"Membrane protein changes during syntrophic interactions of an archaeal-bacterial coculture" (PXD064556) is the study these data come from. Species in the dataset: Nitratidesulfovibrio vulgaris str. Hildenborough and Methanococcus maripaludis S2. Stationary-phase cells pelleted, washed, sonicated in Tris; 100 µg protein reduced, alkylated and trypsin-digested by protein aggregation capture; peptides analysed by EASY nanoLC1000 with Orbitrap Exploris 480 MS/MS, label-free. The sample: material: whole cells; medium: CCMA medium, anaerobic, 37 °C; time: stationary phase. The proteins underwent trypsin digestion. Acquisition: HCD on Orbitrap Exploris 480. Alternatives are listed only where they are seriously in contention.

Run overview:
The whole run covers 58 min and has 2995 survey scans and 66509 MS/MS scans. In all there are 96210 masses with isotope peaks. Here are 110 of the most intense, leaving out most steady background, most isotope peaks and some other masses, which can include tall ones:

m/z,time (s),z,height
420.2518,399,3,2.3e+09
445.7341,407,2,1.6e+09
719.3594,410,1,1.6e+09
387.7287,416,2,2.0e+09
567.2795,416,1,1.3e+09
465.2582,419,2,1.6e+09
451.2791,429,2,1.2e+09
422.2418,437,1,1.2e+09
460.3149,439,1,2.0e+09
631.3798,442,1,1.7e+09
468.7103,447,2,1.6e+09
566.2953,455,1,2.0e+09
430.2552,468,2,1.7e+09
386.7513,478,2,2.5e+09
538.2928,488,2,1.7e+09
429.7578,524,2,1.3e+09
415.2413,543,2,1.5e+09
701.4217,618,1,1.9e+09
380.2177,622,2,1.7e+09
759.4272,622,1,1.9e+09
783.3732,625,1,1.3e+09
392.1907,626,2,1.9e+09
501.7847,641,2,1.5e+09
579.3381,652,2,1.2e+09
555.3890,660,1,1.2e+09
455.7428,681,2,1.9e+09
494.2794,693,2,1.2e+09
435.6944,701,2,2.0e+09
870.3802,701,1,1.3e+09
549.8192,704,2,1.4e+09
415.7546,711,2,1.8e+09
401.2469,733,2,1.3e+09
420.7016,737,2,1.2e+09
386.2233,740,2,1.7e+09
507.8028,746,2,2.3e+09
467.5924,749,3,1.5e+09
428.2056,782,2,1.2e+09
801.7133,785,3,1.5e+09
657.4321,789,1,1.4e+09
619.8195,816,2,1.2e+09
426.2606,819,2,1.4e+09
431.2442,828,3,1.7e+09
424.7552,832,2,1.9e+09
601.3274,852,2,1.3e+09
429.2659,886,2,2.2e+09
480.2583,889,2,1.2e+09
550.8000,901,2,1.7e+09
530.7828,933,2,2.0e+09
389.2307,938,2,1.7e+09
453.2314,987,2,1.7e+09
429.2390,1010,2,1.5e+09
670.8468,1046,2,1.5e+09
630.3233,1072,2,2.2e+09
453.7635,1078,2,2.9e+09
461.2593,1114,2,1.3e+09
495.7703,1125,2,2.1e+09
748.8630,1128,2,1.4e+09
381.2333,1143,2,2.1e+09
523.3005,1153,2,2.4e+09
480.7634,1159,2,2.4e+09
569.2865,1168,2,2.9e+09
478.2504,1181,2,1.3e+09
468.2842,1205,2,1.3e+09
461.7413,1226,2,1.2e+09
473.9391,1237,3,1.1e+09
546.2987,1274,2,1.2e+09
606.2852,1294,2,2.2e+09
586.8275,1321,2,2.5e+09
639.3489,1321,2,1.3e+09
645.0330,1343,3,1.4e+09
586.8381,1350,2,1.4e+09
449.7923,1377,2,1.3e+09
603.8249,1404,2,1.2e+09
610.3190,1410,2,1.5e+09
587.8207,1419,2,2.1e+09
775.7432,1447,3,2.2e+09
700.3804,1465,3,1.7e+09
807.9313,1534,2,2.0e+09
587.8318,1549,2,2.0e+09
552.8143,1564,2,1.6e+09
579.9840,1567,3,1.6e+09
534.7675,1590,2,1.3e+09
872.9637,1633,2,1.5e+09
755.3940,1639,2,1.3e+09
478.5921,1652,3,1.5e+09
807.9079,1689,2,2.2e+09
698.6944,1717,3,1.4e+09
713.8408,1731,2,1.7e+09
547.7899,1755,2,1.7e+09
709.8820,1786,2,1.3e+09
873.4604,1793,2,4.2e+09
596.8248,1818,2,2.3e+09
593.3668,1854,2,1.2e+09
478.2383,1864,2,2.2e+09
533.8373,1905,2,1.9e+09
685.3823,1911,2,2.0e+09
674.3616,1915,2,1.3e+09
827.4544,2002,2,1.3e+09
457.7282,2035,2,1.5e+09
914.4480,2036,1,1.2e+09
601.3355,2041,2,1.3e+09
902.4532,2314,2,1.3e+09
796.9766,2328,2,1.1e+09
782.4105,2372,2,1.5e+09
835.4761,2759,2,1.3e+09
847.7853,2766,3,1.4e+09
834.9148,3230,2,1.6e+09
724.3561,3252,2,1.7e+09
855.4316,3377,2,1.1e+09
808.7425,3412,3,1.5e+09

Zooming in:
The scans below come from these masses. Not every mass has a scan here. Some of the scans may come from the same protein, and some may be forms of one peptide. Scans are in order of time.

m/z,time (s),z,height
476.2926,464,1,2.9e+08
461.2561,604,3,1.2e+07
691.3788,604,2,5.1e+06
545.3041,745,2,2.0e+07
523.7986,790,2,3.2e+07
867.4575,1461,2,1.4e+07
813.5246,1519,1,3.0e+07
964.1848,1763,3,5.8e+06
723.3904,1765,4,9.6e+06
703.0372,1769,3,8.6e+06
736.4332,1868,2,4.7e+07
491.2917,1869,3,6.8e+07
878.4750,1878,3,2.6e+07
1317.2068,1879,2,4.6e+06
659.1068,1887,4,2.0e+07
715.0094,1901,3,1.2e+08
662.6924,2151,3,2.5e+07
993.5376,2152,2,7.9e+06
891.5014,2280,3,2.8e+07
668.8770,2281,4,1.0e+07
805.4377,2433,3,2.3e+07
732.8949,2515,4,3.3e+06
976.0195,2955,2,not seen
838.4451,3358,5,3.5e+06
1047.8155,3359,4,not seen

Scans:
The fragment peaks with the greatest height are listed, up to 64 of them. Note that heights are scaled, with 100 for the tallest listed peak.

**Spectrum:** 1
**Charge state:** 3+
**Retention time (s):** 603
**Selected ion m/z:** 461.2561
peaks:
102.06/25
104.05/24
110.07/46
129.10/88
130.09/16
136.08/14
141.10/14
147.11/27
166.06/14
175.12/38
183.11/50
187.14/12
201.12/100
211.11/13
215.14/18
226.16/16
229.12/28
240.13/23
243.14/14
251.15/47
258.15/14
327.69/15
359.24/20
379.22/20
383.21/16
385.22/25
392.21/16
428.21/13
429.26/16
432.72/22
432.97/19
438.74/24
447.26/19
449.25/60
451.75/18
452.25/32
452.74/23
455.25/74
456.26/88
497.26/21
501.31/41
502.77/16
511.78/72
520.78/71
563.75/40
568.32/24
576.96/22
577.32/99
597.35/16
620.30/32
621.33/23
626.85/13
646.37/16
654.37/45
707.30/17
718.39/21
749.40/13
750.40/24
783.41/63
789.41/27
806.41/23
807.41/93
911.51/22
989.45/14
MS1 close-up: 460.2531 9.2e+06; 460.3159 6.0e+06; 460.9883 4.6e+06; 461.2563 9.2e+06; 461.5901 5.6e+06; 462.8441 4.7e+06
Interpreted peaks:
m/z 175.12: y(1) +R
m/z 359.24: y(3) +AL
m/z 597.35: y(5) +HT
m/z 654.37: y(6) +G
m/z 327.69: y(6)++
m/z 783.41: y(7) +E
m/z 392.21: y(7)++
m/z 911.51: y(8) +K
m/z 456.26: y(8)++
m/z 520.78: y(9)++ +E
m/z 577.32: y(10)++ +L
m/z 385.22: y(10)+++
m/z 626.85: y(11)++ +V
m/z 229.12: b(2) +EV
m/z 383.21: y(7)-H2O++
m/z 447.26: y(8)-H2O++
m/z 511.78: y(9)-H2O++
m/z 568.32: y(10)-H2O++
m/z 211.11: b(2)-H2O
m/z 102.06: a(1)
m/z 201.12: a(2)
m/z 455.25: parent-H2O+++
m/z 215.14: int(LE-CO)
m/z 240.13: int(EK-H2O)
m/z 243.14: int(LE)
m/z 258.15: int(EK)
m/z 110.07: imm. H
Call: EVLEKEGHTALR
Match probability: 99%
Protein: Universal stress protein (Usp) (MMP0585, Q6LZN9, Methanococcus maripaludis)

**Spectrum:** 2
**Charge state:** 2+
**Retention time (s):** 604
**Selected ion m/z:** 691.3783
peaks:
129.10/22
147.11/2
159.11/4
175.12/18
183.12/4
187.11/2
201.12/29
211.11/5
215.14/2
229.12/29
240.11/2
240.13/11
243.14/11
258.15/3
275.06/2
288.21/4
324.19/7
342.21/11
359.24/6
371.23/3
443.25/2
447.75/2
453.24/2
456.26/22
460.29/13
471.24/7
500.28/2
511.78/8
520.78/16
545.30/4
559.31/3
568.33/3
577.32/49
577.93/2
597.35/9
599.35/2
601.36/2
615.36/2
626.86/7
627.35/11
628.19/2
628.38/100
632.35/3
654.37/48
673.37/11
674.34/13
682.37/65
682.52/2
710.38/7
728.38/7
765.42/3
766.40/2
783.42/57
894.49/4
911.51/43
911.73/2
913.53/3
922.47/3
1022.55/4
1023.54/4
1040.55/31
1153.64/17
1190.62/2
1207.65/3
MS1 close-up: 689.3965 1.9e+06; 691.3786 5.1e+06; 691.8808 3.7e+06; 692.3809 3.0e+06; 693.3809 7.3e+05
Same neutral mass as scan 1, at another charge and at about the same time. Recurring here: that scan's y(5), y(6), y(7), y(8), y(8)++, y(9)++, y(10)++ and y(11)++.
Interpreted peaks:
m/z 175.12: y(1) +R
m/z 288.21: y(2) +L
m/z 359.24: y(3) +A
m/z 460.29: y(4) +T
m/z 597.35: y(5) +H
m/z 654.37: y(6) +G
m/z 783.42: y(7) +E
m/z 911.51: y(8) +K
m/z 456.26: y(8)++
m/z 1040.55: y(9) +E
m/z 520.78: y(9)++
m/z 1153.64: y(10) +L
m/z 577.32: y(10)++
m/z 626.86: y(11)++ +V
m/z 229.12: b(2) +EV
m/z 342.21: b(3) +L
m/z 471.24: b(4) +E
m/z 599.35: b(5) +K
m/z 728.38: b(6) +E
m/z 922.47: b(8) +GH
m/z 1207.65: b(11) +TAL
m/z 894.49: y(8)-NH3
m/z 1022.55: y(9)-H2O
m/z 511.78: y(9)-H2O++
m/z 211.11: b(2)-H2O
m/z 324.19: b(3)-H2O
m/z 453.24: b(4)-H2O
m/z 710.38: b(6)-H2O
m/z 1190.62: b(11)-NH3
m/z 201.12: a(2)
m/z 443.25: a(4)
m/z 682.37: parent-H2O++
m/z 215.14: int(LE-CO)
m/z 240.13: int(EK-H2O)
m/z 243.14: int(LE)
m/z 258.15: int(EK)
m/z 371.23: int(LEK)
m/z 1023.54: y(9)-H2O isotope
Call: EVLEKEGHTALR
Match probability: 99%
Protein: Universal stress protein (Usp) (MMP0585, Q6LZN9, Methanococcus maripaludis)

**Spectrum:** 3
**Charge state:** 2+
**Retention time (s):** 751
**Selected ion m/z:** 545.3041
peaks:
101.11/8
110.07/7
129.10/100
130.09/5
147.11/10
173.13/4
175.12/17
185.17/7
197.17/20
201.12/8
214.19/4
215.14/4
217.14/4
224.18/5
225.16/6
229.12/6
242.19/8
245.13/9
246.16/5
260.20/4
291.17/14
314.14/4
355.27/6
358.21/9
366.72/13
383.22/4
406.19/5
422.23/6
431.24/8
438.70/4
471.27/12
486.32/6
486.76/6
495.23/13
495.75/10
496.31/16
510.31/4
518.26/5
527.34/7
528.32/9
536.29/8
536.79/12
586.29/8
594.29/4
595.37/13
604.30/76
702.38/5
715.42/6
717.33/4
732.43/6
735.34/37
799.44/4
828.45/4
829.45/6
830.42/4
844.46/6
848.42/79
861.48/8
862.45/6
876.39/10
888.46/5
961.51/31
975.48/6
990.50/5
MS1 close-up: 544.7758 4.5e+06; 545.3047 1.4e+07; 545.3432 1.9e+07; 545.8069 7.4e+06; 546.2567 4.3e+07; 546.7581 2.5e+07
Interpreted peaks:
m/z 147.11: y(1) +K
m/z 291.17: y(3) +GS
m/z 406.19: y(4) +D
m/z 604.30: y(6) +PT
m/z 735.34: y(7) +M
m/z 848.42: y(8) +I
m/z 961.51: y(9) +I
m/z 242.19: b(2) +KI
m/z 355.27: b(3) +I
m/z 486.32: b(4) +M
m/z 799.44: b(7) +PTD
m/z 129.10: y(1)-H2O
m/z 130.09: y(1)-NH3
m/z 586.29: y(6)-H2O
m/z 717.33: y(7)-H2O
m/z 224.18: b(2)-H2O
m/z 225.16: b(2)-NH3
m/z 101.11: a(1)
m/z 214.19: a(2)
m/z 536.79: parent-NH3++
m/z 314.14: int(PTD)
Call: KIIMPTDGSK
Match probability: 99%
Protein: Universal stress protein (Usp) (MMP0585, Q6LZN9, Methanococcus maripaludis)

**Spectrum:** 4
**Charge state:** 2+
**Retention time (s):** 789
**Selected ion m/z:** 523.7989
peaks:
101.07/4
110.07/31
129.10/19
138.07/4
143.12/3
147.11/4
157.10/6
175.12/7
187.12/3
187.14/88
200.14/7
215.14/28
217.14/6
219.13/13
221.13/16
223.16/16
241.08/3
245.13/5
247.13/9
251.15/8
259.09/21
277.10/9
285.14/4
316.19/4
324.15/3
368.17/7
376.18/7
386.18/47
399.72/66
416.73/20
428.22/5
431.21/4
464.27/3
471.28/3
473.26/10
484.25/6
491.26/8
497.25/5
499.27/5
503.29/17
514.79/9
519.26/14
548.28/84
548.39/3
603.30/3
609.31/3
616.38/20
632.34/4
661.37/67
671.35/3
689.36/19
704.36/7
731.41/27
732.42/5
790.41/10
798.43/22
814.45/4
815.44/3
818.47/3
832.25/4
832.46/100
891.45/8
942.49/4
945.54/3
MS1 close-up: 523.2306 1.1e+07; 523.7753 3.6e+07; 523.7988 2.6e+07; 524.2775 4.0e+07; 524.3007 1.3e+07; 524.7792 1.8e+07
Interpreted peaks:
m/z 147.11: y(1) +K
m/z 503.29: y(4) +ARE
m/z 616.38: y(5) +I
m/z 731.41: y(6) +D
m/z 832.46: y(7) +T
m/z 416.73: y(7)++
m/z 945.54: y(8) +L
m/z 215.14: b(2) +TL
m/z 316.19: b(3) +T
m/z 431.21: b(4) +D
m/z 129.10: y(1)-H2O
m/z 814.45: y(7)-H2O
m/z 464.27: y(8)-H2O++
m/z 187.14: a(2)
m/z 514.79: parent-H2O++
Call: TLTDIAREK
Match probability: 99%
Protein: Universal stress protein (Usp) (MMP0585, Q6LZN9, Methanococcus maripaludis)
Probably co-isolated: GVTTGISAADR (2+), giving b(2) 157.10, y(1) 175.12, y(5) 519.26, y(6) 632.34, y(7) 689.36, y(8) 790.41, y(9) 891.45

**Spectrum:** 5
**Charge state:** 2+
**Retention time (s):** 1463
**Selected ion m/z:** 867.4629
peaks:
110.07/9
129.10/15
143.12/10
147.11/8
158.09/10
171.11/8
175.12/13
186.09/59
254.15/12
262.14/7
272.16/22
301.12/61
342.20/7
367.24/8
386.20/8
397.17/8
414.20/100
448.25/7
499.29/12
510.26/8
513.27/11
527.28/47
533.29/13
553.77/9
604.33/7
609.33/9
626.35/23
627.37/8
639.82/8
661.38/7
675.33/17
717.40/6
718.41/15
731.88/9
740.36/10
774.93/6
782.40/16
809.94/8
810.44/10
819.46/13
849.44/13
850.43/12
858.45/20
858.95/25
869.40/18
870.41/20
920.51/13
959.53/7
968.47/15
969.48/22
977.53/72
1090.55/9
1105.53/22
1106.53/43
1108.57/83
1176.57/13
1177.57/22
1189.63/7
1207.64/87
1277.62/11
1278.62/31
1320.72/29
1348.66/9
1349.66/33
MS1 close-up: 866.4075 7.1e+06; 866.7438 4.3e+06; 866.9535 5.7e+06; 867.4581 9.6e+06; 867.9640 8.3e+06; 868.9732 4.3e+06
Interpreted peaks:
m/z 147.11: y(1) +K
m/z 262.14: y(2) +D
m/z 533.29: y(5) +TGL
m/z 718.41: y(7) +GK
m/z 819.46: y(8) +T
m/z 920.51: y(9) +T
m/z 977.53: y(10) +G
m/z 1108.57: y(11) +M
m/z 1207.64: y(12) +V
m/z 604.33: y(12)++
m/z 1320.72: y(13) +I
m/z 717.40: y(14)++ +L
m/z 774.93: y(15)++ +D
m/z 810.44: y(16)++ +A
m/z 186.09: b(2) +NA
m/z 301.12: b(3) +D
m/z 414.20: b(4) +L
m/z 527.28: b(5) +I
m/z 626.35: b(6) +V
m/z 129.10: y(1)-H2O
m/z 959.53: y(10)-H2O
m/z 1189.63: y(12)-H2O
m/z 397.17: b(4)-NH3
m/z 510.26: b(5)-NH3
m/z 609.33: b(6)-NH3
m/z 740.36: b(7)-NH3
m/z 158.09: a(2)
m/z 499.29: a(5)
m/z 858.45: parent-H2O++
m/z 858.95: parent-NH3++
m/z 342.20: int(DLI)
Call: NADLIVMGTTGKTGLDK
Match probability: 99%
Protein: Universal stress protein (Usp) (MMP0585, Q6LZN9, Methanococcus maripaludis)
Probably co-isolated: GITIATAHVEYETATR (2+), giving b(2) 171.11, y(1) 175.12, b(3) 272.16, y(4) 448.25, y(7) 869.40, y(8) 968.47, y(9) 1105.53, y(10) 1176.57, y(11) 1277.62, y(12) 1348.66

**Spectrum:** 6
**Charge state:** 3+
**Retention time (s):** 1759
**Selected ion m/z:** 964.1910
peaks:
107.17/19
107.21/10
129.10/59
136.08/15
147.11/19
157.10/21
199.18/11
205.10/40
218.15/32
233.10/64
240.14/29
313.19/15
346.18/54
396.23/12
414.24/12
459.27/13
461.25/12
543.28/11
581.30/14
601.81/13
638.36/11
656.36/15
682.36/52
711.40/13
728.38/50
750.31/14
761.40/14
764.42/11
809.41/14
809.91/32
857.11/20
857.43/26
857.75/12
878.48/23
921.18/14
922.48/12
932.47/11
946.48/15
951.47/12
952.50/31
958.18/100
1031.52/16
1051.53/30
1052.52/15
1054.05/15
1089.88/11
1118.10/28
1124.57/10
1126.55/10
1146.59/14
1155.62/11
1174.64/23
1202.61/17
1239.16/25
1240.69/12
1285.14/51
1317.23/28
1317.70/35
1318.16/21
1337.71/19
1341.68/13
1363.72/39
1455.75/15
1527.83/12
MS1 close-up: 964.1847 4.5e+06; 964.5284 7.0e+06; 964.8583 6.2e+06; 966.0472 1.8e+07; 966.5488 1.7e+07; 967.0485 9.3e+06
Interpreted peaks:
m/z 147.11: y(1) +K
m/z 218.15: y(2) +A
m/z 581.30: y(5) +YAE
m/z 809.41: y(7) +VE
m/z 922.48: y(8) +I
m/z 1051.53: y(9) +E
m/z 1363.72: y(12) +PSK
m/z 682.36: y(12)++
m/z 761.40: y(14)++ +GT
m/z 1054.05: y(19)++
m/z 1118.10: y(20)++ +K
m/z 1174.64: y(21)++ +I
m/z 1239.16: y(22)++ +E
m/z 878.48: y(24)+++ +GV
m/z 414.24: b(4)
m/z 543.28: b(5) +E
m/z 656.36: b(6) +I
m/z 1527.83: b(14)
m/z 764.42: b(14)++
m/z 1155.62: b(21)++
m/z 129.10: y(1)-H2O
m/z 240.14: b(2)-H2O
m/z 396.23: b(4)-H2O
m/z 638.36: b(6)-H2O
m/z 958.18: parent-H2O+++
m/z 313.19: int(PSK)
m/z 136.08: imm. Y
Call: EKGVEIKTEILEGTPSKEIVEYAEAK
Match probability: 90%
Protein: Universal stress protein (Usp) (MMP0585, Q6LZN9, Methanococcus maripaludis)
Probably co-isolated: TMLLQDGDGQILPSHSVSAGLDYPGVGPEHAHLGATGR (4+), giving b(2) 233.10, b(3) 346.18, b(4) 459.27, y(5) 461.25, y(7) 711.40, y(12) 1202.61, y(15) 1455.75

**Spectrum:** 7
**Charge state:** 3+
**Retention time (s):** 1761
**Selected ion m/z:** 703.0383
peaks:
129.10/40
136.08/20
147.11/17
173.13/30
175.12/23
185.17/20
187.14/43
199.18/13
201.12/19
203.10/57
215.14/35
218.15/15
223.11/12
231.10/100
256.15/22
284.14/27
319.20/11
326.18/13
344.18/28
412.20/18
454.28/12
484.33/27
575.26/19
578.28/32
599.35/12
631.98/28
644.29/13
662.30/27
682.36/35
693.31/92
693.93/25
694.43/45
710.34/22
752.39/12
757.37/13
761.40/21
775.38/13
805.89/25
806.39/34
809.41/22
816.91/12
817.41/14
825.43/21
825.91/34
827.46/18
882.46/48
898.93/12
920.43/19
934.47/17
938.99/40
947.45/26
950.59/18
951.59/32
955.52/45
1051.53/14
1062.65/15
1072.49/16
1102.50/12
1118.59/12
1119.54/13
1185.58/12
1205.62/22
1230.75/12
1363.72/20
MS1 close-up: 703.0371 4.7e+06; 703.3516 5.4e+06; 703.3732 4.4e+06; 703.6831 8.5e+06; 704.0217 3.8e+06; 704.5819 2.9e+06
Compared with scan 6, the neutral mass is about 783.46 Da lighter. The peaks in common include that scan's y(1), y(2), y(7), y(9), y(12), y(12)++ and y(14)++.
Interpreted peaks:
m/z 147.11: y(1) +K
m/z 218.15: y(2) +A
m/z 710.34: y(6)
m/z 809.41: y(7) +V
m/z 1051.53: y(9) +EI
m/z 1363.72: y(12) +PSK
m/z 682.36: y(12)++
m/z 761.40: y(14)++ +GT
m/z 825.91: y(15)++ +E
m/z 882.46: y(16)++ +L
m/z 938.99: y(17)++ +I
m/z 231.10: b(2) +TE
m/z 344.18: b(3) +I
m/z 1185.58: b(11)
m/z 129.10: y(1)-H2O
m/z 201.12: y(2)-NH3
m/z 693.31: y(6)-NH3
m/z 752.39: y(14)-H2O++
m/z 816.91: y(15)-H2O++
m/z 817.41: y(15)-NH3++
m/z 203.10: a(2)
m/z 136.08: imm. Y
Call: TEILEGTPSKEIVEYAEAK
Match probability: 99%
Protein: Universal stress protein (Usp) (MMP0585, Q6LZN9, Methanococcus maripaludis)

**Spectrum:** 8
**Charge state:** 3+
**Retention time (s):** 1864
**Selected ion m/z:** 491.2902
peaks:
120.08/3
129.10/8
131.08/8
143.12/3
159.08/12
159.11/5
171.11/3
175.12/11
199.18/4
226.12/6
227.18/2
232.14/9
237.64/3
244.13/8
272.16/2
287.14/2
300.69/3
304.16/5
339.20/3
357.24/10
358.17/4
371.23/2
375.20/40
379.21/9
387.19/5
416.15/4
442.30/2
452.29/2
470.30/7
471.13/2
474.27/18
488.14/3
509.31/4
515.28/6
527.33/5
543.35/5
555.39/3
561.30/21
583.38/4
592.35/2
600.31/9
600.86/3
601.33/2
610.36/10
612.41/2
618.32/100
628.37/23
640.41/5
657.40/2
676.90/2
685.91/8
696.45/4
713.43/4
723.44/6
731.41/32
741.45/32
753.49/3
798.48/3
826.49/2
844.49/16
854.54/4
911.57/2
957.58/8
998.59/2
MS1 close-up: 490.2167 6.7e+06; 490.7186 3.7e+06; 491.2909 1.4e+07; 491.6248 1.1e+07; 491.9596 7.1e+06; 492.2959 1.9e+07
Interpreted peaks:
m/z 175.12: y(1) +R
m/z 304.16: y(2) +E
m/z 375.20: y(3) +A
m/z 474.27: y(4) +V
m/z 237.64: y(4)++
m/z 561.30: y(5) +S
m/z 618.32: y(6) +G
m/z 731.41: y(7) +L
m/z 844.49: y(8) +L
m/z 957.58: y(9) +L
m/z 543.35: y(10)++ +K
m/z 600.86: y(11)++ +D
m/z 657.40: y(12)++ +L
m/z 685.91: y(13)++ +G
m/z 159.08: b(2) +TG
m/z 272.16: b(3) +L
m/z 387.19: b(4) +D
m/z 515.28: b(5) +K
m/z 628.37: b(6) +L
m/z 741.45: b(7) +L
m/z 371.23: b(7)++
m/z 854.54: b(8) +L
m/z 911.57: b(9) +G
m/z 998.59: b(10) +S
m/z 287.14: y(2)-NH3
m/z 358.17: y(3)-NH3
m/z 676.90: y(13)-H2O++
m/z 610.36: b(6)-H2O
m/z 723.44: b(7)-H2O
m/z 131.08: a(2)
m/z 143.12: int(GL-CO)
m/z 171.11: int(GL)
m/z 199.18: int(LL-CO)
m/z 227.18: int(LL)
m/z 244.13: int(DK)
m/z 470.30: int(LDKL)
Call: TGLDKLLLGSVAER
Match probability: 99%
Protein: Universal stress protein (Usp) (MMP0585, Q6LZN9, Methanococcus maripaludis)

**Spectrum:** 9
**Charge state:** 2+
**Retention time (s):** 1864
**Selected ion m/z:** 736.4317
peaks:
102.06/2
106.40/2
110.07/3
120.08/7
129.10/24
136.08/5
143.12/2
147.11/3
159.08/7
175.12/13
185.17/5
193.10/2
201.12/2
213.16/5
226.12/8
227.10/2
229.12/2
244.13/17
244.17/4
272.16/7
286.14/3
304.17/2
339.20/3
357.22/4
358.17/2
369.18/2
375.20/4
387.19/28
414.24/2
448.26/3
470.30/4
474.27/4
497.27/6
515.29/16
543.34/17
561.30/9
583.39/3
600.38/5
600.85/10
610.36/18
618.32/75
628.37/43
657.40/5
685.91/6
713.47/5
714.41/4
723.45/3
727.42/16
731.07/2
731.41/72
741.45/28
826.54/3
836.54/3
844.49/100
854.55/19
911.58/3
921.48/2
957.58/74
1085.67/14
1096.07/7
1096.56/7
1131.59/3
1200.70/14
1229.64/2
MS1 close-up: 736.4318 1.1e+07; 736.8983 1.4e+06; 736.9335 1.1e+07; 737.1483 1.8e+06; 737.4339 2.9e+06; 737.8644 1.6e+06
Same neutral mass as scan 8, in a different charge state and at about the same time. Shared peaks include scan 8's y(6), y(7), y(8), y(9), y(10)++, y(11)++, y(12)++ and y(13)++.
Interpreted peaks:
m/z 175.12: y(1) +R
m/z 304.17: y(2) +E
m/z 375.20: y(3) +A
m/z 474.27: y(4) +V
m/z 561.30: y(5) +S
m/z 618.32: y(6) +G
m/z 731.41: y(7) +L
m/z 844.49: y(8) +L
m/z 957.58: y(9) +L
m/z 1085.67: y(10) +K
m/z 543.34: y(10)++
m/z 1200.70: y(11) +D
m/z 600.85: y(11)++
m/z 657.40: y(12)++ +L
m/z 685.91: y(13)++ +G
m/z 159.08: b(2) +TG
m/z 272.16: b(3) +L
m/z 387.19: b(4) +D
m/z 515.29: b(5) +K
m/z 628.37: b(6) +L
m/z 741.45: b(7) +L
m/z 854.55: b(8) +L
m/z 358.17: y(3)-NH3
m/z 414.24: y(8)-NH3++
m/z 369.18: b(4)-H2O
m/z 497.27: b(5)-H2O
m/z 610.36: b(6)-H2O
m/z 723.45: b(7)-H2O
m/z 244.17: a(3)
m/z 826.54: a(8)
m/z 727.42: parent-H2O++
m/z 201.12: int(LD-CO)
m/z 229.12: int(LD)
m/z 244.13: int(DK)
m/z 286.14: int(GLD)
m/z 357.22: int(LDK)
m/z 470.30: int(LDKL)
m/z 102.06: imm. E
Call: TGLDKLLLGSVAER
Match probability: 99%
Protein: Universal stress protein (Usp) (MMP0585, Q6LZN9, Methanococcus maripaludis)

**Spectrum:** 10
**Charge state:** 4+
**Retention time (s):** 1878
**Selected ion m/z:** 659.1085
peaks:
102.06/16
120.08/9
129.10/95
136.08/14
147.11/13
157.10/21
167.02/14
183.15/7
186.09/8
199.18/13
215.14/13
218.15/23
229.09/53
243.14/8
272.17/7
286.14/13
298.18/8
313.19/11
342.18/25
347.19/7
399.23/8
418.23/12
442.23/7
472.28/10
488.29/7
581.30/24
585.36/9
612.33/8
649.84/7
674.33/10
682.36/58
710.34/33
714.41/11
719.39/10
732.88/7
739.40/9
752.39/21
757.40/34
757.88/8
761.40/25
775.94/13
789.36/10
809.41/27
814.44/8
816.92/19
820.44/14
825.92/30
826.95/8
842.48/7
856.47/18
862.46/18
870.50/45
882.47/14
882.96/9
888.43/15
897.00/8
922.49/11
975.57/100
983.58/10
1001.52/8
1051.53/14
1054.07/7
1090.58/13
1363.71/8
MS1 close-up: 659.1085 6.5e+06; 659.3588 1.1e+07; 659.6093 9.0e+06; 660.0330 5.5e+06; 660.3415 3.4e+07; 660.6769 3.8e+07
Compared with scan 6, this peptide measures about 257.15 Da lighter. The peaks in common include scan 6's y(2), y(5), y(7), y(8), y(9), y(12), y(12)++ and y(14)++. Moved by the same mass: scan 6's b(5) to 286.14 (b(3) here), b(6) to 399.23 (b(4) here).
Interpreted peaks:
m/z 147.11: y(1) +K
m/z 218.15: y(2) +A
m/z 347.19: y(3) +E
m/z 418.23: y(4) +A
m/z 581.30: y(5) +Y
m/z 710.34: y(6) +E
m/z 809.41: y(7) +V
m/z 922.49: y(8) +I
m/z 1051.53: y(9) +E
m/z 1363.71: y(12) +PSK
m/z 682.36: y(12)++
m/z 732.88: y(13)++ +T
m/z 761.40: y(14)++ +G
m/z 825.92: y(15)++ +E
m/z 882.47: y(16)++ +L
m/z 157.10: b(2) +GV
m/z 286.14: b(3) +E
m/z 399.23: b(4) +I
m/z 757.40: b(7) +KTE
m/z 870.50: b(8) +I
m/z 983.58: b(9) +L
m/z 856.47: b(16)++
m/z 739.40: b(20)+++
m/z 752.39: y(14)-H2O++
m/z 816.92: y(15)-H2O++
m/z 129.10: a(2)
m/z 215.14: int(EI-CO)
m/z 243.14: int(EI)
m/z 313.19: int(PSK)
m/z 442.23: int(PSKE)
m/z 472.28: int(EIKT)
m/z 102.06: imm. E
m/z 136.08: imm. Y
Call: GVEIKTEILEGTPSKEIVEYAEAK
Match probability: 99%
Protein: Universal stress protein (Usp) (MMP0585, Q6LZN9, Methanococcus maripaludis)

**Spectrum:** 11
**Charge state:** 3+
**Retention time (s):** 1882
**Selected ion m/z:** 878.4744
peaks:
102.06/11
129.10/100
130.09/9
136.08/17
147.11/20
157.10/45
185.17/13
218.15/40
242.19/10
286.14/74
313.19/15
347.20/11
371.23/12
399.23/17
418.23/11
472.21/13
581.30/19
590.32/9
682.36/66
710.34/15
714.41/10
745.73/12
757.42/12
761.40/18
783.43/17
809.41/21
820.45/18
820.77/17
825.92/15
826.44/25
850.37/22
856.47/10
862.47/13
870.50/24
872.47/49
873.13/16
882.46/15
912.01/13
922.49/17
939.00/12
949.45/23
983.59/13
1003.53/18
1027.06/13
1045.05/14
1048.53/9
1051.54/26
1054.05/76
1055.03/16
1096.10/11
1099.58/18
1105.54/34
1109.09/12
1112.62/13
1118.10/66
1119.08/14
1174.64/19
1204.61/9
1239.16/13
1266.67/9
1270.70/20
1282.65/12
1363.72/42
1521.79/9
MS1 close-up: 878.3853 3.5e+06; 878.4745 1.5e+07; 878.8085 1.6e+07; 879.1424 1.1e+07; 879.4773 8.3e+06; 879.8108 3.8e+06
The same neutral mass as scan 10, at another charge and at about the same time. Shared peaks include scan 10's y(7), y(8), y(9), y(12), y(12)++, y(14)++, y(15)++ and y(16)++.
Interpreted peaks:
m/z 147.11: y(1) +K
m/z 218.15: y(2) +A
m/z 347.20: y(3) +E
m/z 418.23: y(4) +A
m/z 581.30: y(5) +Y
m/z 710.34: y(6) +E
m/z 809.41: y(7) +V
m/z 922.49: y(8) +I
m/z 1051.54: y(9) +E
m/z 590.32: y(10)++ +K
m/z 1266.67: y(11) +S
m/z 1363.72: y(12) +P
m/z 682.36: y(12)++
m/z 1521.79: y(14) +GT
m/z 761.40: y(14)++
m/z 825.92: y(15)++ +E
m/z 882.46: y(16)++ +L
m/z 939.00: y(17)++ +I
m/z 1003.53: y(18)++ +E
m/z 1054.05: y(19)++ +T
m/z 1118.10: y(20)++ +K
m/z 1174.64: y(21)++ +I
m/z 1239.16: y(22)++ +E
m/z 826.44: y(22)+++
m/z 157.10: b(2) +GV
m/z 286.14: b(3) +E
m/z 399.23: b(4) +I
m/z 757.42: b(7) +KTE
m/z 870.50: b(8) +I
m/z 983.59: b(9) +L
m/z 1112.62: b(10) +E
m/z 1270.70: b(12) +GT
m/z 856.47: b(16)++
m/z 1027.06: b(19)++ +IVE
m/z 130.09: y(1)-NH3
m/z 1045.05: y(19)-H2O++
m/z 1109.09: y(20)-H2O++
m/z 783.43: b(15)-NH3++
m/z 129.10: a(2)
m/z 371.23: a(4)
m/z 872.47: parent-H2O+++
m/z 242.19: int(IK)
m/z 313.19: int(PSK)
m/z 102.06: imm. E
m/z 136.08: imm. Y
Call: GVEIKTEILEGTPSKEIVEYAEAK
Match probability: 99%
Protein: Universal stress protein (Usp) (MMP0585, Q6LZN9, Methanococcus maripaludis)

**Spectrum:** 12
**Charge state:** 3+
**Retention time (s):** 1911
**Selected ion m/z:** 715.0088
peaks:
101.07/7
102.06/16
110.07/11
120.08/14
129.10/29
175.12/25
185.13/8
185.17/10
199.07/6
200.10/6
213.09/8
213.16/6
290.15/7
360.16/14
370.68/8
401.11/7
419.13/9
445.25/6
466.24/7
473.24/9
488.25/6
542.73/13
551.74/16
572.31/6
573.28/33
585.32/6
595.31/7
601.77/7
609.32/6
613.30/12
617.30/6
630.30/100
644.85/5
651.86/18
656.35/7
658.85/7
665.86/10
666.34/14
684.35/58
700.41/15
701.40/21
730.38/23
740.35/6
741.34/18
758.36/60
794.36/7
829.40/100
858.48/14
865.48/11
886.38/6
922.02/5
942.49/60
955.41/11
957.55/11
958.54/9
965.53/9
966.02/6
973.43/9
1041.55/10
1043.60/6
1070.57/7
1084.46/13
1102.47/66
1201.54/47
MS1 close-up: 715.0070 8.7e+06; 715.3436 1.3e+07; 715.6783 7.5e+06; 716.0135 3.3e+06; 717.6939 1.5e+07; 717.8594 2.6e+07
Interpreted peaks: no assignments
Call: unknown

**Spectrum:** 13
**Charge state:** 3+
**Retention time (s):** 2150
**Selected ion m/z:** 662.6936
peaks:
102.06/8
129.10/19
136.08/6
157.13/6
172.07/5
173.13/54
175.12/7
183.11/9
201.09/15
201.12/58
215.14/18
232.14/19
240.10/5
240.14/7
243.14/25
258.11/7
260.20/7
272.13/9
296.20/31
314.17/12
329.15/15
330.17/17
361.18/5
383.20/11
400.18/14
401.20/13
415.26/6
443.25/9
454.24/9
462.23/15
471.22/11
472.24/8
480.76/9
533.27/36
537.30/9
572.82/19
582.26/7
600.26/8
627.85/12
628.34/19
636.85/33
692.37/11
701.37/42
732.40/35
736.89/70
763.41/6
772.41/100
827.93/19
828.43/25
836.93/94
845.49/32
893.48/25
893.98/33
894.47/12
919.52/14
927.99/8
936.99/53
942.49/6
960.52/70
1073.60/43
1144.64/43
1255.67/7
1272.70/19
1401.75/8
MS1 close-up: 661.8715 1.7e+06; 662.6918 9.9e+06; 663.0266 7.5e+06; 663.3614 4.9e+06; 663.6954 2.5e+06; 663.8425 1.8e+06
Interpreted peaks:
m/z 175.12: y(1) +R
m/z 232.14: y(2) +G
m/z 361.18: y(3) +E
m/z 462.23: y(4) +T
m/z 533.27: y(5) +A
m/z 732.40: y(7) +AK
m/z 845.49: y(8) +L
m/z 960.52: y(9) +D
m/z 480.76: y(9)++
m/z 1073.60: y(10) +I
m/z 537.30: y(10)++
m/z 1144.64: y(11) +A
m/z 572.82: y(11)++
m/z 1272.70: y(12) +Q
m/z 636.85: y(12)++
m/z 701.37: y(13)++ +E
m/z 736.89: y(14)++ +A
m/z 772.41: y(15)++ +A
m/z 836.93: y(16)++ +E
m/z 893.48: y(17)++ +I
m/z 936.99: y(18)++ +S
m/z 201.12: b(2) +IS
m/z 443.25: b(4) +IE
m/z 1255.67: y(12)-NH3
m/z 627.85: y(12)-H2O++
m/z 628.34: y(12)-NH3++
m/z 692.37: y(13)-H2O++
m/z 763.41: y(15)-H2O++
m/z 827.93: y(16)-H2O++
m/z 828.43: y(16)-NH3++
m/z 927.99: y(18)-H2O++
m/z 183.11: b(2)-H2O
m/z 296.20: b(3)-H2O
m/z 173.13: a(2)
m/z 415.26: a(4)
m/z 201.09: int(EA)
m/z 215.14: int(IE-CO)
m/z 240.10: int(EQ-H2O)
m/z 243.14: int(IE)
m/z 258.11: int(EQ)
m/z 272.13: int(EAA)
m/z 314.17: int(IEA)
m/z 329.15: int(AEQ)
m/z 330.17: int(SIE)
m/z 400.18: int(AAEQ)
m/z 102.06: imm. E
m/z 893.98: y(17)++ isotope
Call: ISIEAAEQAIDLAKATEGR
Match probability: 99%
Protein: Universal stress protein (Usp) (MMP0585, Q6LZN9, Methanococcus maripaludis)

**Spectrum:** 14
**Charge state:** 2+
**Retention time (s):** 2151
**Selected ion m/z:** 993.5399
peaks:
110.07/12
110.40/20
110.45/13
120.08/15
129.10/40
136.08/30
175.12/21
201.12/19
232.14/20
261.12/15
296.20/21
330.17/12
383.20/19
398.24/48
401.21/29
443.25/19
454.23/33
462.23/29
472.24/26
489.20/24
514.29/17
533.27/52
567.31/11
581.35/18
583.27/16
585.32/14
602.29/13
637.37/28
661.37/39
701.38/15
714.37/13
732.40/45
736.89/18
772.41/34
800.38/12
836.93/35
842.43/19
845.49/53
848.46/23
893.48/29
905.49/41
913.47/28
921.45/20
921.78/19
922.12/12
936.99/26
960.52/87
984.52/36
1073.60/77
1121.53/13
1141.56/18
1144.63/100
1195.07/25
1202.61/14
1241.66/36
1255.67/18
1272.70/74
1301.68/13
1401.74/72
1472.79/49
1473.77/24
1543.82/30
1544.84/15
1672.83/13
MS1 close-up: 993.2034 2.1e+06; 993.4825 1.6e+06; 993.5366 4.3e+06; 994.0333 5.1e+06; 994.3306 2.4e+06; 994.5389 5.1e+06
The same neutral mass as scan 13, in a different charge state and at about the same time. Shared peaks include that scan's y(11), y(12), y(13)++, y(14)++, y(15)++, y(16)++, y(17)++ and y(18)++.
Interpreted peaks:
m/z 175.12: y(1) +R
m/z 232.14: y(2) +G
m/z 462.23: y(4) +TE
m/z 533.27: y(5) +A
m/z 661.37: y(6) +K
m/z 732.40: y(7) +A
m/z 845.49: y(8) +L
m/z 960.52: y(9) +D
m/z 1073.60: y(10) +I
m/z 1144.63: y(11) +A
m/z 1272.70: y(12) +Q
m/z 1401.74: y(13) +E
m/z 701.38: y(13)++
m/z 1472.79: y(14) +A
m/z 736.89: y(14)++
m/z 1543.82: y(15) +A
m/z 772.41: y(15)++
m/z 836.93: y(16)++ +E
m/z 893.48: y(17)++ +I
m/z 936.99: y(18)++ +S
m/z 201.12: b(2) +IS
m/z 443.25: b(4) +IE
m/z 514.29: b(5) +A
m/z 585.32: b(6) +A
m/z 714.37: b(7) +E
m/z 842.43: b(8) +Q
m/z 913.47: b(9) +A
m/z 472.24: y(9)-NH3++
m/z 1255.67: y(12)-NH3
m/z 296.20: b(3)-H2O
m/z 567.31: b(6)-H2O
m/z 984.52: parent-H2O++
m/z 330.17: int(SIE)
m/z 401.21: int(SIEA)
Call: ISIEAAEQAIDLAKATEGR
Match probability: 99%
Protein: Universal stress protein (Usp) (MMP0585, Q6LZN9, Methanococcus maripaludis)

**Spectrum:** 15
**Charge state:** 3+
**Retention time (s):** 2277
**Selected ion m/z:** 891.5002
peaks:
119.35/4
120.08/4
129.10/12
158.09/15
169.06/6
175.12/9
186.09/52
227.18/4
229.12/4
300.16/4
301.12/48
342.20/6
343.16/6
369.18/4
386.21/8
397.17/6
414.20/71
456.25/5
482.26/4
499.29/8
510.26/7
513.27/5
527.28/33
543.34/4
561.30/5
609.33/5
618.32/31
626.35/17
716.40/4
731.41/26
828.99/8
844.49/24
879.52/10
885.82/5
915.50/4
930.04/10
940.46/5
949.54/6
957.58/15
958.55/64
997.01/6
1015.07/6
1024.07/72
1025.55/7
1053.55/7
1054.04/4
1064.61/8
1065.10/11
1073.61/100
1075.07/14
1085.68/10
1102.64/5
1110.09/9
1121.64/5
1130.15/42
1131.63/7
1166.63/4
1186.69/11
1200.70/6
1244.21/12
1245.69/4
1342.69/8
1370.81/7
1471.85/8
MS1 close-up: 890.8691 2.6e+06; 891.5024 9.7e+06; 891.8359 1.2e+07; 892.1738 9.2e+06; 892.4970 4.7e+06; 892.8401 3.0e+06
Against scan 5, this peptide measures about 938.57 Da heavier. The peaks in common include that scan's b(2), b(3), b(4), b(5) and b(6). Shifted by that mass, divided by the ion's charge: scan 5's y(1) to 1085.68 (y(10) here), y(2) to 1200.70 (y(11) here), y(5) to 1471.85 (y(14) here), y(12)++ to 1073.61 (y(21)++ here), y(14)++ to 1186.69 (y(23)++ here).
Interpreted peaks:
m/z 175.12: y(1) +R
m/z 561.30: y(5)
m/z 618.32: y(6) +G
m/z 731.41: y(7) +L
m/z 844.49: y(8) +L
m/z 957.58: y(9) +L
m/z 1085.68: y(10) +K
m/z 543.34: y(10)++
m/z 1200.70: y(11) +D
m/z 1370.81: y(13) +GL
m/z 1471.85: y(14) +T
m/z 828.99: y(16)++ +GK
m/z 879.52: y(17)++ +T
m/z 930.04: y(18)++ +T
m/z 958.55: y(19)++ +G
m/z 1024.07: y(20)++ +M
m/z 1073.61: y(21)++ +V
m/z 1130.15: y(22)++ +I
m/z 1186.69: y(23)++ +L
m/z 1244.21: y(24)++ +D
m/z 186.09: b(2) +NA
m/z 301.12: b(3) +D
m/z 414.20: b(4) +L
m/z 527.28: b(5) +I
m/z 626.35: b(6) +V
m/z 949.54: y(19)-H2O++
m/z 1015.07: y(20)-H2O++
m/z 1064.61: y(21)-H2O++
m/z 1065.10: y(21)-NH3++
m/z 1121.64: y(22)-NH3++
m/z 169.06: b(2)-NH3
m/z 397.17: b(4)-NH3
m/z 510.26: b(5)-NH3
m/z 609.33: b(6)-NH3
m/z 1342.69: b(14)-NH3
m/z 158.09: a(2)
m/z 386.21: a(4)
m/z 499.29: a(5)
m/z 885.82: parent-NH3+++
m/z 227.18: int(LI)
m/z 229.12: int(DL)
m/z 300.16: int(ADL)
m/z 342.20: int(DLI)
Call: NADLIVMGTTGKTGLDKLLLGSVAER
Match probability: 99%
Protein: Universal stress protein (Usp) (MMP0585, Q6LZN9, Methanococcus maripaludis)

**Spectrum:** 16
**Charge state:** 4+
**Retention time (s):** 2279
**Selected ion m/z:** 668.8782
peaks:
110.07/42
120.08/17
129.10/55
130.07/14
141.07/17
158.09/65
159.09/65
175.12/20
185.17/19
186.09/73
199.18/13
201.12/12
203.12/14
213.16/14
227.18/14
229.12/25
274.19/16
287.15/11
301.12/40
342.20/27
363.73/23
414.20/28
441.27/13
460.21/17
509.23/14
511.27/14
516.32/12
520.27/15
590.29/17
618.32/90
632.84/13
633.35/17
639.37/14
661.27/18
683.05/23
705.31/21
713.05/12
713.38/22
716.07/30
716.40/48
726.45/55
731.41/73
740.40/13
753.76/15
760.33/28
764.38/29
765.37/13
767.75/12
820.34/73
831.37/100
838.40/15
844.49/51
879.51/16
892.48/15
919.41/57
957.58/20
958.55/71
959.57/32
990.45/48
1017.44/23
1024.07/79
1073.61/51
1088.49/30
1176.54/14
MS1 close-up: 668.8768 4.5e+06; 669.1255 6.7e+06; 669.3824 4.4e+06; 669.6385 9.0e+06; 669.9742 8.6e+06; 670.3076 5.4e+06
Same neutral mass as scan 15, at another charge and at about the same time. Recurring here: that scan's y(6), y(7), y(8), y(9), y(17)++, y(19)++, y(20)++ and y(21)++.
Interpreted peaks:
m/z 175.12: y(1) +R
m/z 618.32: y(6)
m/z 731.41: y(7) +L
m/z 844.49: y(8) +L
m/z 957.58: y(9) +L
m/z 879.51: y(17)++
m/z 958.55: y(19)++ +GT
m/z 639.37: y(19)+++
m/z 1024.07: y(20)++ +M
m/z 683.05: y(20)+++
m/z 1073.61: y(21)++ +V
m/z 716.07: y(21)+++
m/z 753.76: y(22)+++ +I
m/z 186.09: b(2) +NA
m/z 301.12: b(3) +D
m/z 414.20: b(4) +L
m/z 158.09: a(2)
m/z 342.20: int(DLI)
m/z 441.27: int(DLIV)
m/z 716.40: y(21)+++ isotope
Call: NADLIVMGTTGKTGLDKLLLGSVAER
Match probability: 90%
Protein: Universal stress protein (Usp) (MMP0585, Q6LZN9, Methanococcus maripaludis)
Probably co-isolated: DREMEVAWAVDDFMHR (3+), giving y(4) 590.29, b(5) 661.27, y(5) 705.31, b(6) 760.33, y(6) 820.34, b(7) 831.37, y(7) 919.41, y(8) 990.45, b(8) 1017.44, b(9) 1088.49, y(9) 1176.54

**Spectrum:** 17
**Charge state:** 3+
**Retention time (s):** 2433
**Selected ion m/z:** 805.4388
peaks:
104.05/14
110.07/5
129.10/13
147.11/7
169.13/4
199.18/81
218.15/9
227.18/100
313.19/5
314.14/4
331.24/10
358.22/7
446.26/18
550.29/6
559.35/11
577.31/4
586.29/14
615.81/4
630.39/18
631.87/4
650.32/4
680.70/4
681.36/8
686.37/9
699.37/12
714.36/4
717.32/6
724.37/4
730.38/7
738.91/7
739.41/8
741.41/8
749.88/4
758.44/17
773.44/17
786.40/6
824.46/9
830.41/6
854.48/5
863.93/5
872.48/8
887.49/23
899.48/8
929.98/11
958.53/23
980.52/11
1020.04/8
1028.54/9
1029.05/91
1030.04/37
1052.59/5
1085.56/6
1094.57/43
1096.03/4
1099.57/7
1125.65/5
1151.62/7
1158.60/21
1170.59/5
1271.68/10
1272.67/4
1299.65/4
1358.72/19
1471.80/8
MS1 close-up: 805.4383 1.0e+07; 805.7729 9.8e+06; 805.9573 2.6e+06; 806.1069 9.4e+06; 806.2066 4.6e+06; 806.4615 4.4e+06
Interpreted peaks:
m/z 147.11: y(1) +K
m/z 218.15: y(2) +A
m/z 331.24: y(3) +L
m/z 446.26: y(4) +D
m/z 559.35: y(5) +I
m/z 630.39: y(6) +A
m/z 758.44: y(7) +Q
m/z 887.49: y(8) +E
m/z 958.53: y(9) +A
m/z 1158.60: y(11) +EA
m/z 1271.68: y(12) +I
m/z 1358.72: y(13) +S
m/z 1471.80: y(14) +I
m/z 872.48: y(17)++ +GSK
m/z 980.52: y(19)++ +TD
m/z 1029.05: y(20)++ +P
m/z 686.37: y(20)+++
m/z 1094.57: y(21)++ +M
m/z 227.18: b(2) +II
m/z 358.22: b(3) +M
m/z 129.10: y(1)-H2O
m/z 1020.04: y(20)-H2O++
m/z 1085.56: y(21)-H2O++
m/z 199.18: a(2)
m/z 314.14: int(PTD)
m/z 586.29: int(PTDGSK)
m/z 104.05: imm. M
Call: IIMPTDGSKISIEAAEQAIDLAK
Match probability: 99%
Protein: Universal stress protein (Usp) (MMP0585, Q6LZN9, Methanococcus maripaludis)

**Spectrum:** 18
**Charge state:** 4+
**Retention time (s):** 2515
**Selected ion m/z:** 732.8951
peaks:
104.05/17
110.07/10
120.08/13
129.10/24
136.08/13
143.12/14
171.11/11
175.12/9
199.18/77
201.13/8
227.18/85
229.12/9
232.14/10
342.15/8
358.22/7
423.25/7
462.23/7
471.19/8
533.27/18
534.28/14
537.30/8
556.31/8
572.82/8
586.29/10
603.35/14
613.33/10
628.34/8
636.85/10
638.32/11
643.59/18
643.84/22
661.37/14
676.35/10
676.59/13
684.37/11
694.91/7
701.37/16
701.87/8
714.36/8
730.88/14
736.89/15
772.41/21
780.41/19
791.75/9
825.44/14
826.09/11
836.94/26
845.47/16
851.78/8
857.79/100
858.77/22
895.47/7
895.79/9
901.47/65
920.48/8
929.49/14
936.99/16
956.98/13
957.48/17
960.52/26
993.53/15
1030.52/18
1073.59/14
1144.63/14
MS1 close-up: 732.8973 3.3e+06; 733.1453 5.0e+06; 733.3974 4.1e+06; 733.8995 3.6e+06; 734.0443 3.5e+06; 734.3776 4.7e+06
Relative to scan 17, this peptide measures about 514.26 Da heavier. The peaks in common include that scan's b(2) and b(3). Moved by the same mass, divided by the ion's charge: that scan's y(1) to 661.37 (y(6) here), y(4) to 960.52 (y(9) here), y(5) to 1073.59 (y(10) here), y(6) to 1144.63 (y(11) here), y(20)+++ to 857.79 (y(25)+++ here).
Interpreted peaks:
m/z 175.12: y(1) +R
m/z 232.14: y(2) +G
m/z 462.23: y(4) +TE
m/z 533.27: y(5) +A
m/z 661.37: y(6) +K
m/z 423.25: y(8)++ +LA
m/z 960.52: y(9) +D
m/z 1073.59: y(10) +I
m/z 537.30: y(10)++
m/z 1144.63: y(11) +A
m/z 572.82: y(11)++
m/z 636.85: y(12)++ +Q
m/z 701.37: y(13)++ +E
m/z 736.89: y(14)++ +A
m/z 772.41: y(15)++ +A
m/z 836.94: y(16)++ +E
m/z 936.99: y(18)++ +SI
m/z 993.53: y(19)++ +I
m/z 791.75: y(23)+++
m/z 825.44: y(24)+++ +T
m/z 857.79: y(25)+++ +P
m/z 643.59: y(25)++++
m/z 901.47: y(26)+++ +M
m/z 676.35: y(26)++++
m/z 227.18: b(2) +II
m/z 358.22: b(3) +M
m/z 628.34: y(12)-NH3++
m/z 684.37: b(13)-H2O++
m/z 199.18: a(2)
m/z 201.13: int(IS)
m/z 586.29: int(PTDGSK)
m/z 104.05: imm. M
m/z 643.84: y(25)++++ isotope
Call: IIMPTDGSKISIEAAEQAIDLAKATEGR
Match probability: 99%
Protein: Universal stress protein (Usp) (MMP0585, Q6LZN9, Methanococcus maripaludis)

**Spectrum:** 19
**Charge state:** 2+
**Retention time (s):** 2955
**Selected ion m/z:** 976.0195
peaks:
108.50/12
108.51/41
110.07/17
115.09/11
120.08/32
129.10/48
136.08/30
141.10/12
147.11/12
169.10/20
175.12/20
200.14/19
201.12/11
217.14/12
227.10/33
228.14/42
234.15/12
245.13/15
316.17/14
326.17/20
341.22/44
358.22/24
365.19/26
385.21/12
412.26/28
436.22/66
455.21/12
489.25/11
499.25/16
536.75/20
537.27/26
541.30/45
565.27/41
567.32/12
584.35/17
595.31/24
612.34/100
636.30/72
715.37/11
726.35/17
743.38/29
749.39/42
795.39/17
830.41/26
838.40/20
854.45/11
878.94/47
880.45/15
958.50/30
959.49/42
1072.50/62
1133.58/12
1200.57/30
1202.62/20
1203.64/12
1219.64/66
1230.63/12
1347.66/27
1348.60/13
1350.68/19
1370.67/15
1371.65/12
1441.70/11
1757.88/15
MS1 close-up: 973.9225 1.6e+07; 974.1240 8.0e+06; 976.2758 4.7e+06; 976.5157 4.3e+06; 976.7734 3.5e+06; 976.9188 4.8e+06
Interpreted peaks: no assignments
Call: unknown

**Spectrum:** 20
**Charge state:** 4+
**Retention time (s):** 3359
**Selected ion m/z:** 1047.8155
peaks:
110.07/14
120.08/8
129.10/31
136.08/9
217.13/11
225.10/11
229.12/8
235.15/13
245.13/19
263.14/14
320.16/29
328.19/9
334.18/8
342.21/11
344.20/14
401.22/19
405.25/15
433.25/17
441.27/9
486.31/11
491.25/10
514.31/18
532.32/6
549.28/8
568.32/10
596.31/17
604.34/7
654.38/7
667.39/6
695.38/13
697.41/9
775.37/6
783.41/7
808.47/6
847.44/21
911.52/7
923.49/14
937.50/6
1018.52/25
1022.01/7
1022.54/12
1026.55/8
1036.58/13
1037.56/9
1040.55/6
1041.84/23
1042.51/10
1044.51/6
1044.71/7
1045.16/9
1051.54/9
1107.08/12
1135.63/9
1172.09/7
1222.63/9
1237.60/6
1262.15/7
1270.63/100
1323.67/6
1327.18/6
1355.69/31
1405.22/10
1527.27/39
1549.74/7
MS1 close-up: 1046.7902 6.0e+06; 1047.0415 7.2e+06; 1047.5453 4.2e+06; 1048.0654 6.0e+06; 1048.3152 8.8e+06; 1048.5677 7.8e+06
Relative to scan 1, the neutral mass is about 2806.49 Da heavier. The peaks in common include scan 1's y(6), y(7) and y(8).
Interpreted peaks:
m/z 654.38: y(6)
m/z 783.41: y(7) +E
m/z 911.52: y(8) +K
m/z 1040.55: y(9) +E
m/z 1022.01: y(17)++
m/z 1107.08: y(19)++ +GL
m/z 1270.63: y(22)++ +PTE
m/z 847.44: y(22)+++
m/z 1327.18: y(23)++ +L
m/z 1355.69: y(24)++ +G
m/z 1405.22: y(25)++ +V
m/z 1527.27: y(27)++ +PF
m/z 1018.52: y(27)+++
m/z 1051.54: y(28)+++ +V
m/z 263.14: b(2) +VY
m/z 320.16: b(3) +G
m/z 433.25: b(4) +I
m/z 596.31: b(5) +Y
m/z 695.38: b(6) +V
m/z 808.47: b(7) +I
m/z 923.49: b(8) +D
m/z 1036.58: b(9) +I
m/z 1135.63: b(10) +V
m/z 1022.54: y(9)-H2O
m/z 568.32: y(10)-H2O++
m/z 1262.15: y(22)-NH3++
m/z 245.13: b(2)-H2O
m/z 235.15: a(2)
m/z 405.25: a(4)
m/z 229.12: int(ID)
m/z 328.19: int(VID)
m/z 334.18: int(YGI)
m/z 342.21: int(IDI)
m/z 344.20: int(VPF)
m/z 401.22: int(PFVG)
m/z 441.27: int(VIDI)
m/z 491.25: int(YVID)
m/z 514.31: int(PFVGL)
m/z 110.07: imm. H
m/z 120.08: imm. F
m/z 136.08: imm. Y
Call: VYGIYVIDIVPFVGLPTEGLWESMKEVLEKEGHTALR
Match probability: 99%
Protein: Universal stress protein (Usp) (MMP0585, Q6LZN9, Methanococcus maripaludis)

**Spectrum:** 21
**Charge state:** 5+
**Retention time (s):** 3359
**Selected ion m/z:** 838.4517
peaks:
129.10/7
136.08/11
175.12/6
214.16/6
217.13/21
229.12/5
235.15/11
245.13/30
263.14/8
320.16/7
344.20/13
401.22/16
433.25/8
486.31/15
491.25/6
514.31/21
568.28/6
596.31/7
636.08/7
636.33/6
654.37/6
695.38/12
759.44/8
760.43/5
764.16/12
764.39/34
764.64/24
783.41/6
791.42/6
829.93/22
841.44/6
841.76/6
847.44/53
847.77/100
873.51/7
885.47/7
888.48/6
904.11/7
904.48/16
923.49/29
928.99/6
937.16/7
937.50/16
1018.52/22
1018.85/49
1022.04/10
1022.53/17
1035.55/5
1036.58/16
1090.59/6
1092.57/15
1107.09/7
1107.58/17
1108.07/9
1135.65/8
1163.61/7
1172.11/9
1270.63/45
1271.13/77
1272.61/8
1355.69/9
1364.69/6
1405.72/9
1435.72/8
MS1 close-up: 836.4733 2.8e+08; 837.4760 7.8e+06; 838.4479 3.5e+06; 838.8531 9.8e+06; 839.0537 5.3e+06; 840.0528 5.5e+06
The same neutral mass as scan 20, at another charge and at about the same time. Recurring here: scan 20's b(10), y(6), y(7), y(19)++, y(22)++, y(22)+++, y(24)++ and y(27)+++.
Interpreted peaks:
m/z 175.12: y(1) +R
m/z 654.37: y(6)
m/z 783.41: y(7) +E
m/z 928.99: y(16)++
m/z 1022.04: y(17)++ +W
m/z 1107.09: y(19)++ +GL
m/z 1270.63: y(22)++ +PTE
m/z 847.44: y(22)+++
m/z 1355.69: y(24)++ +GL
m/z 937.16: y(25)+++ +V
m/z 1018.52: y(27)+++ +PF
m/z 263.14: b(2) +VY
m/z 320.16: b(3) +G
m/z 433.25: b(4) +I
m/z 596.31: b(5) +Y
m/z 695.38: b(6) +V
m/z 923.49: b(8) +ID
m/z 1036.58: b(9) +I
m/z 1135.65: b(10) +V
m/z 1022.53: y(9)-H2O
m/z 245.13: b(2)-H2O
m/z 235.15: a(2)
m/z 344.20: int(VPF)
m/z 401.22: int(PFVG)
m/z 491.25: int(YVID)
m/z 514.31: int(PFVGL)
m/z 136.08: imm. Y
m/z 847.77: y(22)+++ isotope
m/z 937.50: y(25)+++ isotope
m/z 1018.85: y(27)+++ isotope
m/z 1107.58: y(19)++ isotope
m/z 1271.13: y(22)++ isotope
Call: VYGIYVIDIVPFVGLPTEGLWESMKEVLEKEGHTALR
Match probability: 90%
Protein: Universal stress protein (Usp) (MMP0585, Q6LZN9, Methanococcus maripaludis)
Probably co-isolated: QIASNAGFEGSIVVER (2+), giving y(7) 759.44, y(8) 888.48, y(9) 1035.55, y(10) 1092.57, y(11) 1163.61, y(13) 1364.69, y(14) 1435.72

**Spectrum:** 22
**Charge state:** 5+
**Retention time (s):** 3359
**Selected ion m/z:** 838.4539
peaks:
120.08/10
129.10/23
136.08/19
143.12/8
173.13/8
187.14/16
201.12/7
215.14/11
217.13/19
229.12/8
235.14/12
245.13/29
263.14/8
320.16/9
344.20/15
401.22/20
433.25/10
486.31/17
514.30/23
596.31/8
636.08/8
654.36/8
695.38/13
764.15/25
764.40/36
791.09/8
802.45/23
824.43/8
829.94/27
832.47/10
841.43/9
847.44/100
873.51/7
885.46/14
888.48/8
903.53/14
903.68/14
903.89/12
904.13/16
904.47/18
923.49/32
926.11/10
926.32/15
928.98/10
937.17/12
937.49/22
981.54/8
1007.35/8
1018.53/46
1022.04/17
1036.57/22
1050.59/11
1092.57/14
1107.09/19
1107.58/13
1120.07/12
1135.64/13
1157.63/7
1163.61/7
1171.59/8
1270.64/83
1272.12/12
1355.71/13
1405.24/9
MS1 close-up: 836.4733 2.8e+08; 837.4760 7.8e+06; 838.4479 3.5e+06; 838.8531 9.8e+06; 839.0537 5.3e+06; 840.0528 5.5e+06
The same neutral mass as scan 20, in a different charge state and at about the same time. The peaks in common include that scan's b(10), y(6), y(19)++, y(22)++, y(22)+++, y(24)++, y(25)++ and y(27)+++.
Interpreted peaks:
m/z 654.36: y(6)
m/z 928.98: y(16)++
m/z 1022.04: y(17)++ +W
m/z 1107.09: y(19)++ +GL
m/z 1171.59: y(20)++ +E
m/z 1270.64: y(22)++ +PT
m/z 847.44: y(22)+++
m/z 1355.71: y(24)++ +GL
m/z 904.13: y(24)+++
m/z 1405.24: y(25)++ +V
m/z 937.17: y(25)+++
m/z 1018.53: y(27)+++ +PF
m/z 263.14: b(2) +VY
m/z 320.16: b(3) +G
m/z 433.25: b(4) +I
m/z 596.31: b(5) +Y
m/z 695.38: b(6) +V
m/z 923.49: b(8) +ID
m/z 1036.57: b(9) +I
m/z 1135.64: b(10) +V
m/z 245.13: b(2)-H2O
m/z 235.14: a(2)
m/z 201.12: int(ID-CO)
m/z 229.12: int(ID)
m/z 344.20: int(VPF)
m/z 401.22: int(PFVG)
m/z 514.30: int(PFVGL)
m/z 120.08: imm. F
m/z 136.08: imm. Y
Call: VYGIYVIDIVPFVGLPTEGLWESMKEVLEKEGHTALR
Match probability: 90%
Protein: Universal stress protein (Usp) (MMP0585, Q6LZN9, Methanococcus maripaludis)

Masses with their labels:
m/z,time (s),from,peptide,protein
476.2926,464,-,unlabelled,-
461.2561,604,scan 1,EVLEKEGHTALR,Universal stress protein (Usp) (Q6LZN9)
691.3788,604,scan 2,EVLEKEGHTALR,Universal stress protein (Usp) (Q6LZN9)
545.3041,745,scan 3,KIIMPTDGSK,Universal stress protein (Usp) (Q6LZN9)
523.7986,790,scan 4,TLTDIAREK,Universal stress protein (Usp) (Q6LZN9)
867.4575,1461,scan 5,NADLIVMGTTGKTGLDK,Universal stress protein (Usp) (Q6LZN9)
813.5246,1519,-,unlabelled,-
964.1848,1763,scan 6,EKGVEIKTEILEGTPSKEIVEYAEAK,Universal stress protein (Usp) (Q6LZN9)
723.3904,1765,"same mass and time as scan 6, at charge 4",EKGVEIKTEILEGTPSKEIVEYAEAK,Universal stress protein (Usp) (Q6LZN9)
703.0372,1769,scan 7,TEILEGTPSKEIVEYAEAK,Universal stress protein (Usp) (Q6LZN9)
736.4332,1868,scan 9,TGLDKLLLGSVAER,Universal stress protein (Usp) (Q6LZN9)
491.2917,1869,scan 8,TGLDKLLLGSVAER,Universal stress protein (Usp) (Q6LZN9)
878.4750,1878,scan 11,GVEIKTEILEGTPSKEIVEYAEAK,Universal stress protein (Usp) (Q6LZN9)
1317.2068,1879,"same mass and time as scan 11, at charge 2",GVEIKTEILEGTPSKEIVEYAEAK,Universal stress protein (Usp) (Q6LZN9)
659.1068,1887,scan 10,GVEIKTEILEGTPSKEIVEYAEAK,Universal stress protein (Usp) (Q6LZN9)
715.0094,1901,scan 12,unlabelled,-
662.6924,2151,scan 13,ISIEAAEQAIDLAKATEGR,Universal stress protein (Usp) (Q6LZN9)
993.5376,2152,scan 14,ISIEAAEQAIDLAKATEGR,Universal stress protein (Usp) (Q6LZN9)
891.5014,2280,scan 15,NADLIVMGTTGKTGLDKLLLGSVAER,Universal stress protein (Usp) (Q6LZN9)
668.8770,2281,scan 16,NADLIVMGTTGKTGLDKLLLGSVAER,Universal stress protein (Usp) (Q6LZN9)
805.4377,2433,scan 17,IIMPTDGSKISIEAAEQAIDLAK,Universal stress protein (Usp) (Q6LZN9)
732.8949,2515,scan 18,IIMPTDGSKISIEAAEQAIDLAKATEGR,Universal stress protein (Usp) (Q6LZN9)
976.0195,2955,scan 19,unlabelled,-
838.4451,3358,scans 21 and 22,VYGIYVIDIVPFVGLPTEGLWESMKEVLEKEGHTALR,Universal stress protein (Usp) (Q6LZN9)
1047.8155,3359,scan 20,VYGIYVIDIVPFVGLPTEGLWESMKEVLEKEGHTALR,Universal stress protein (Usp) (Q6LZN9)

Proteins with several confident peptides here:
- Scans 1, 2, 3, 4, 5, 6, 7, 8, 9, 10, 11, 13, 14, 15, 16, 17, 18, 20, 21 and 22: 13 peptides of Universal stress protein (Usp) (MMP0585, Q6LZN9, Methanococcus maripaludis). These scans cover residues 5-129 of its 145 residues.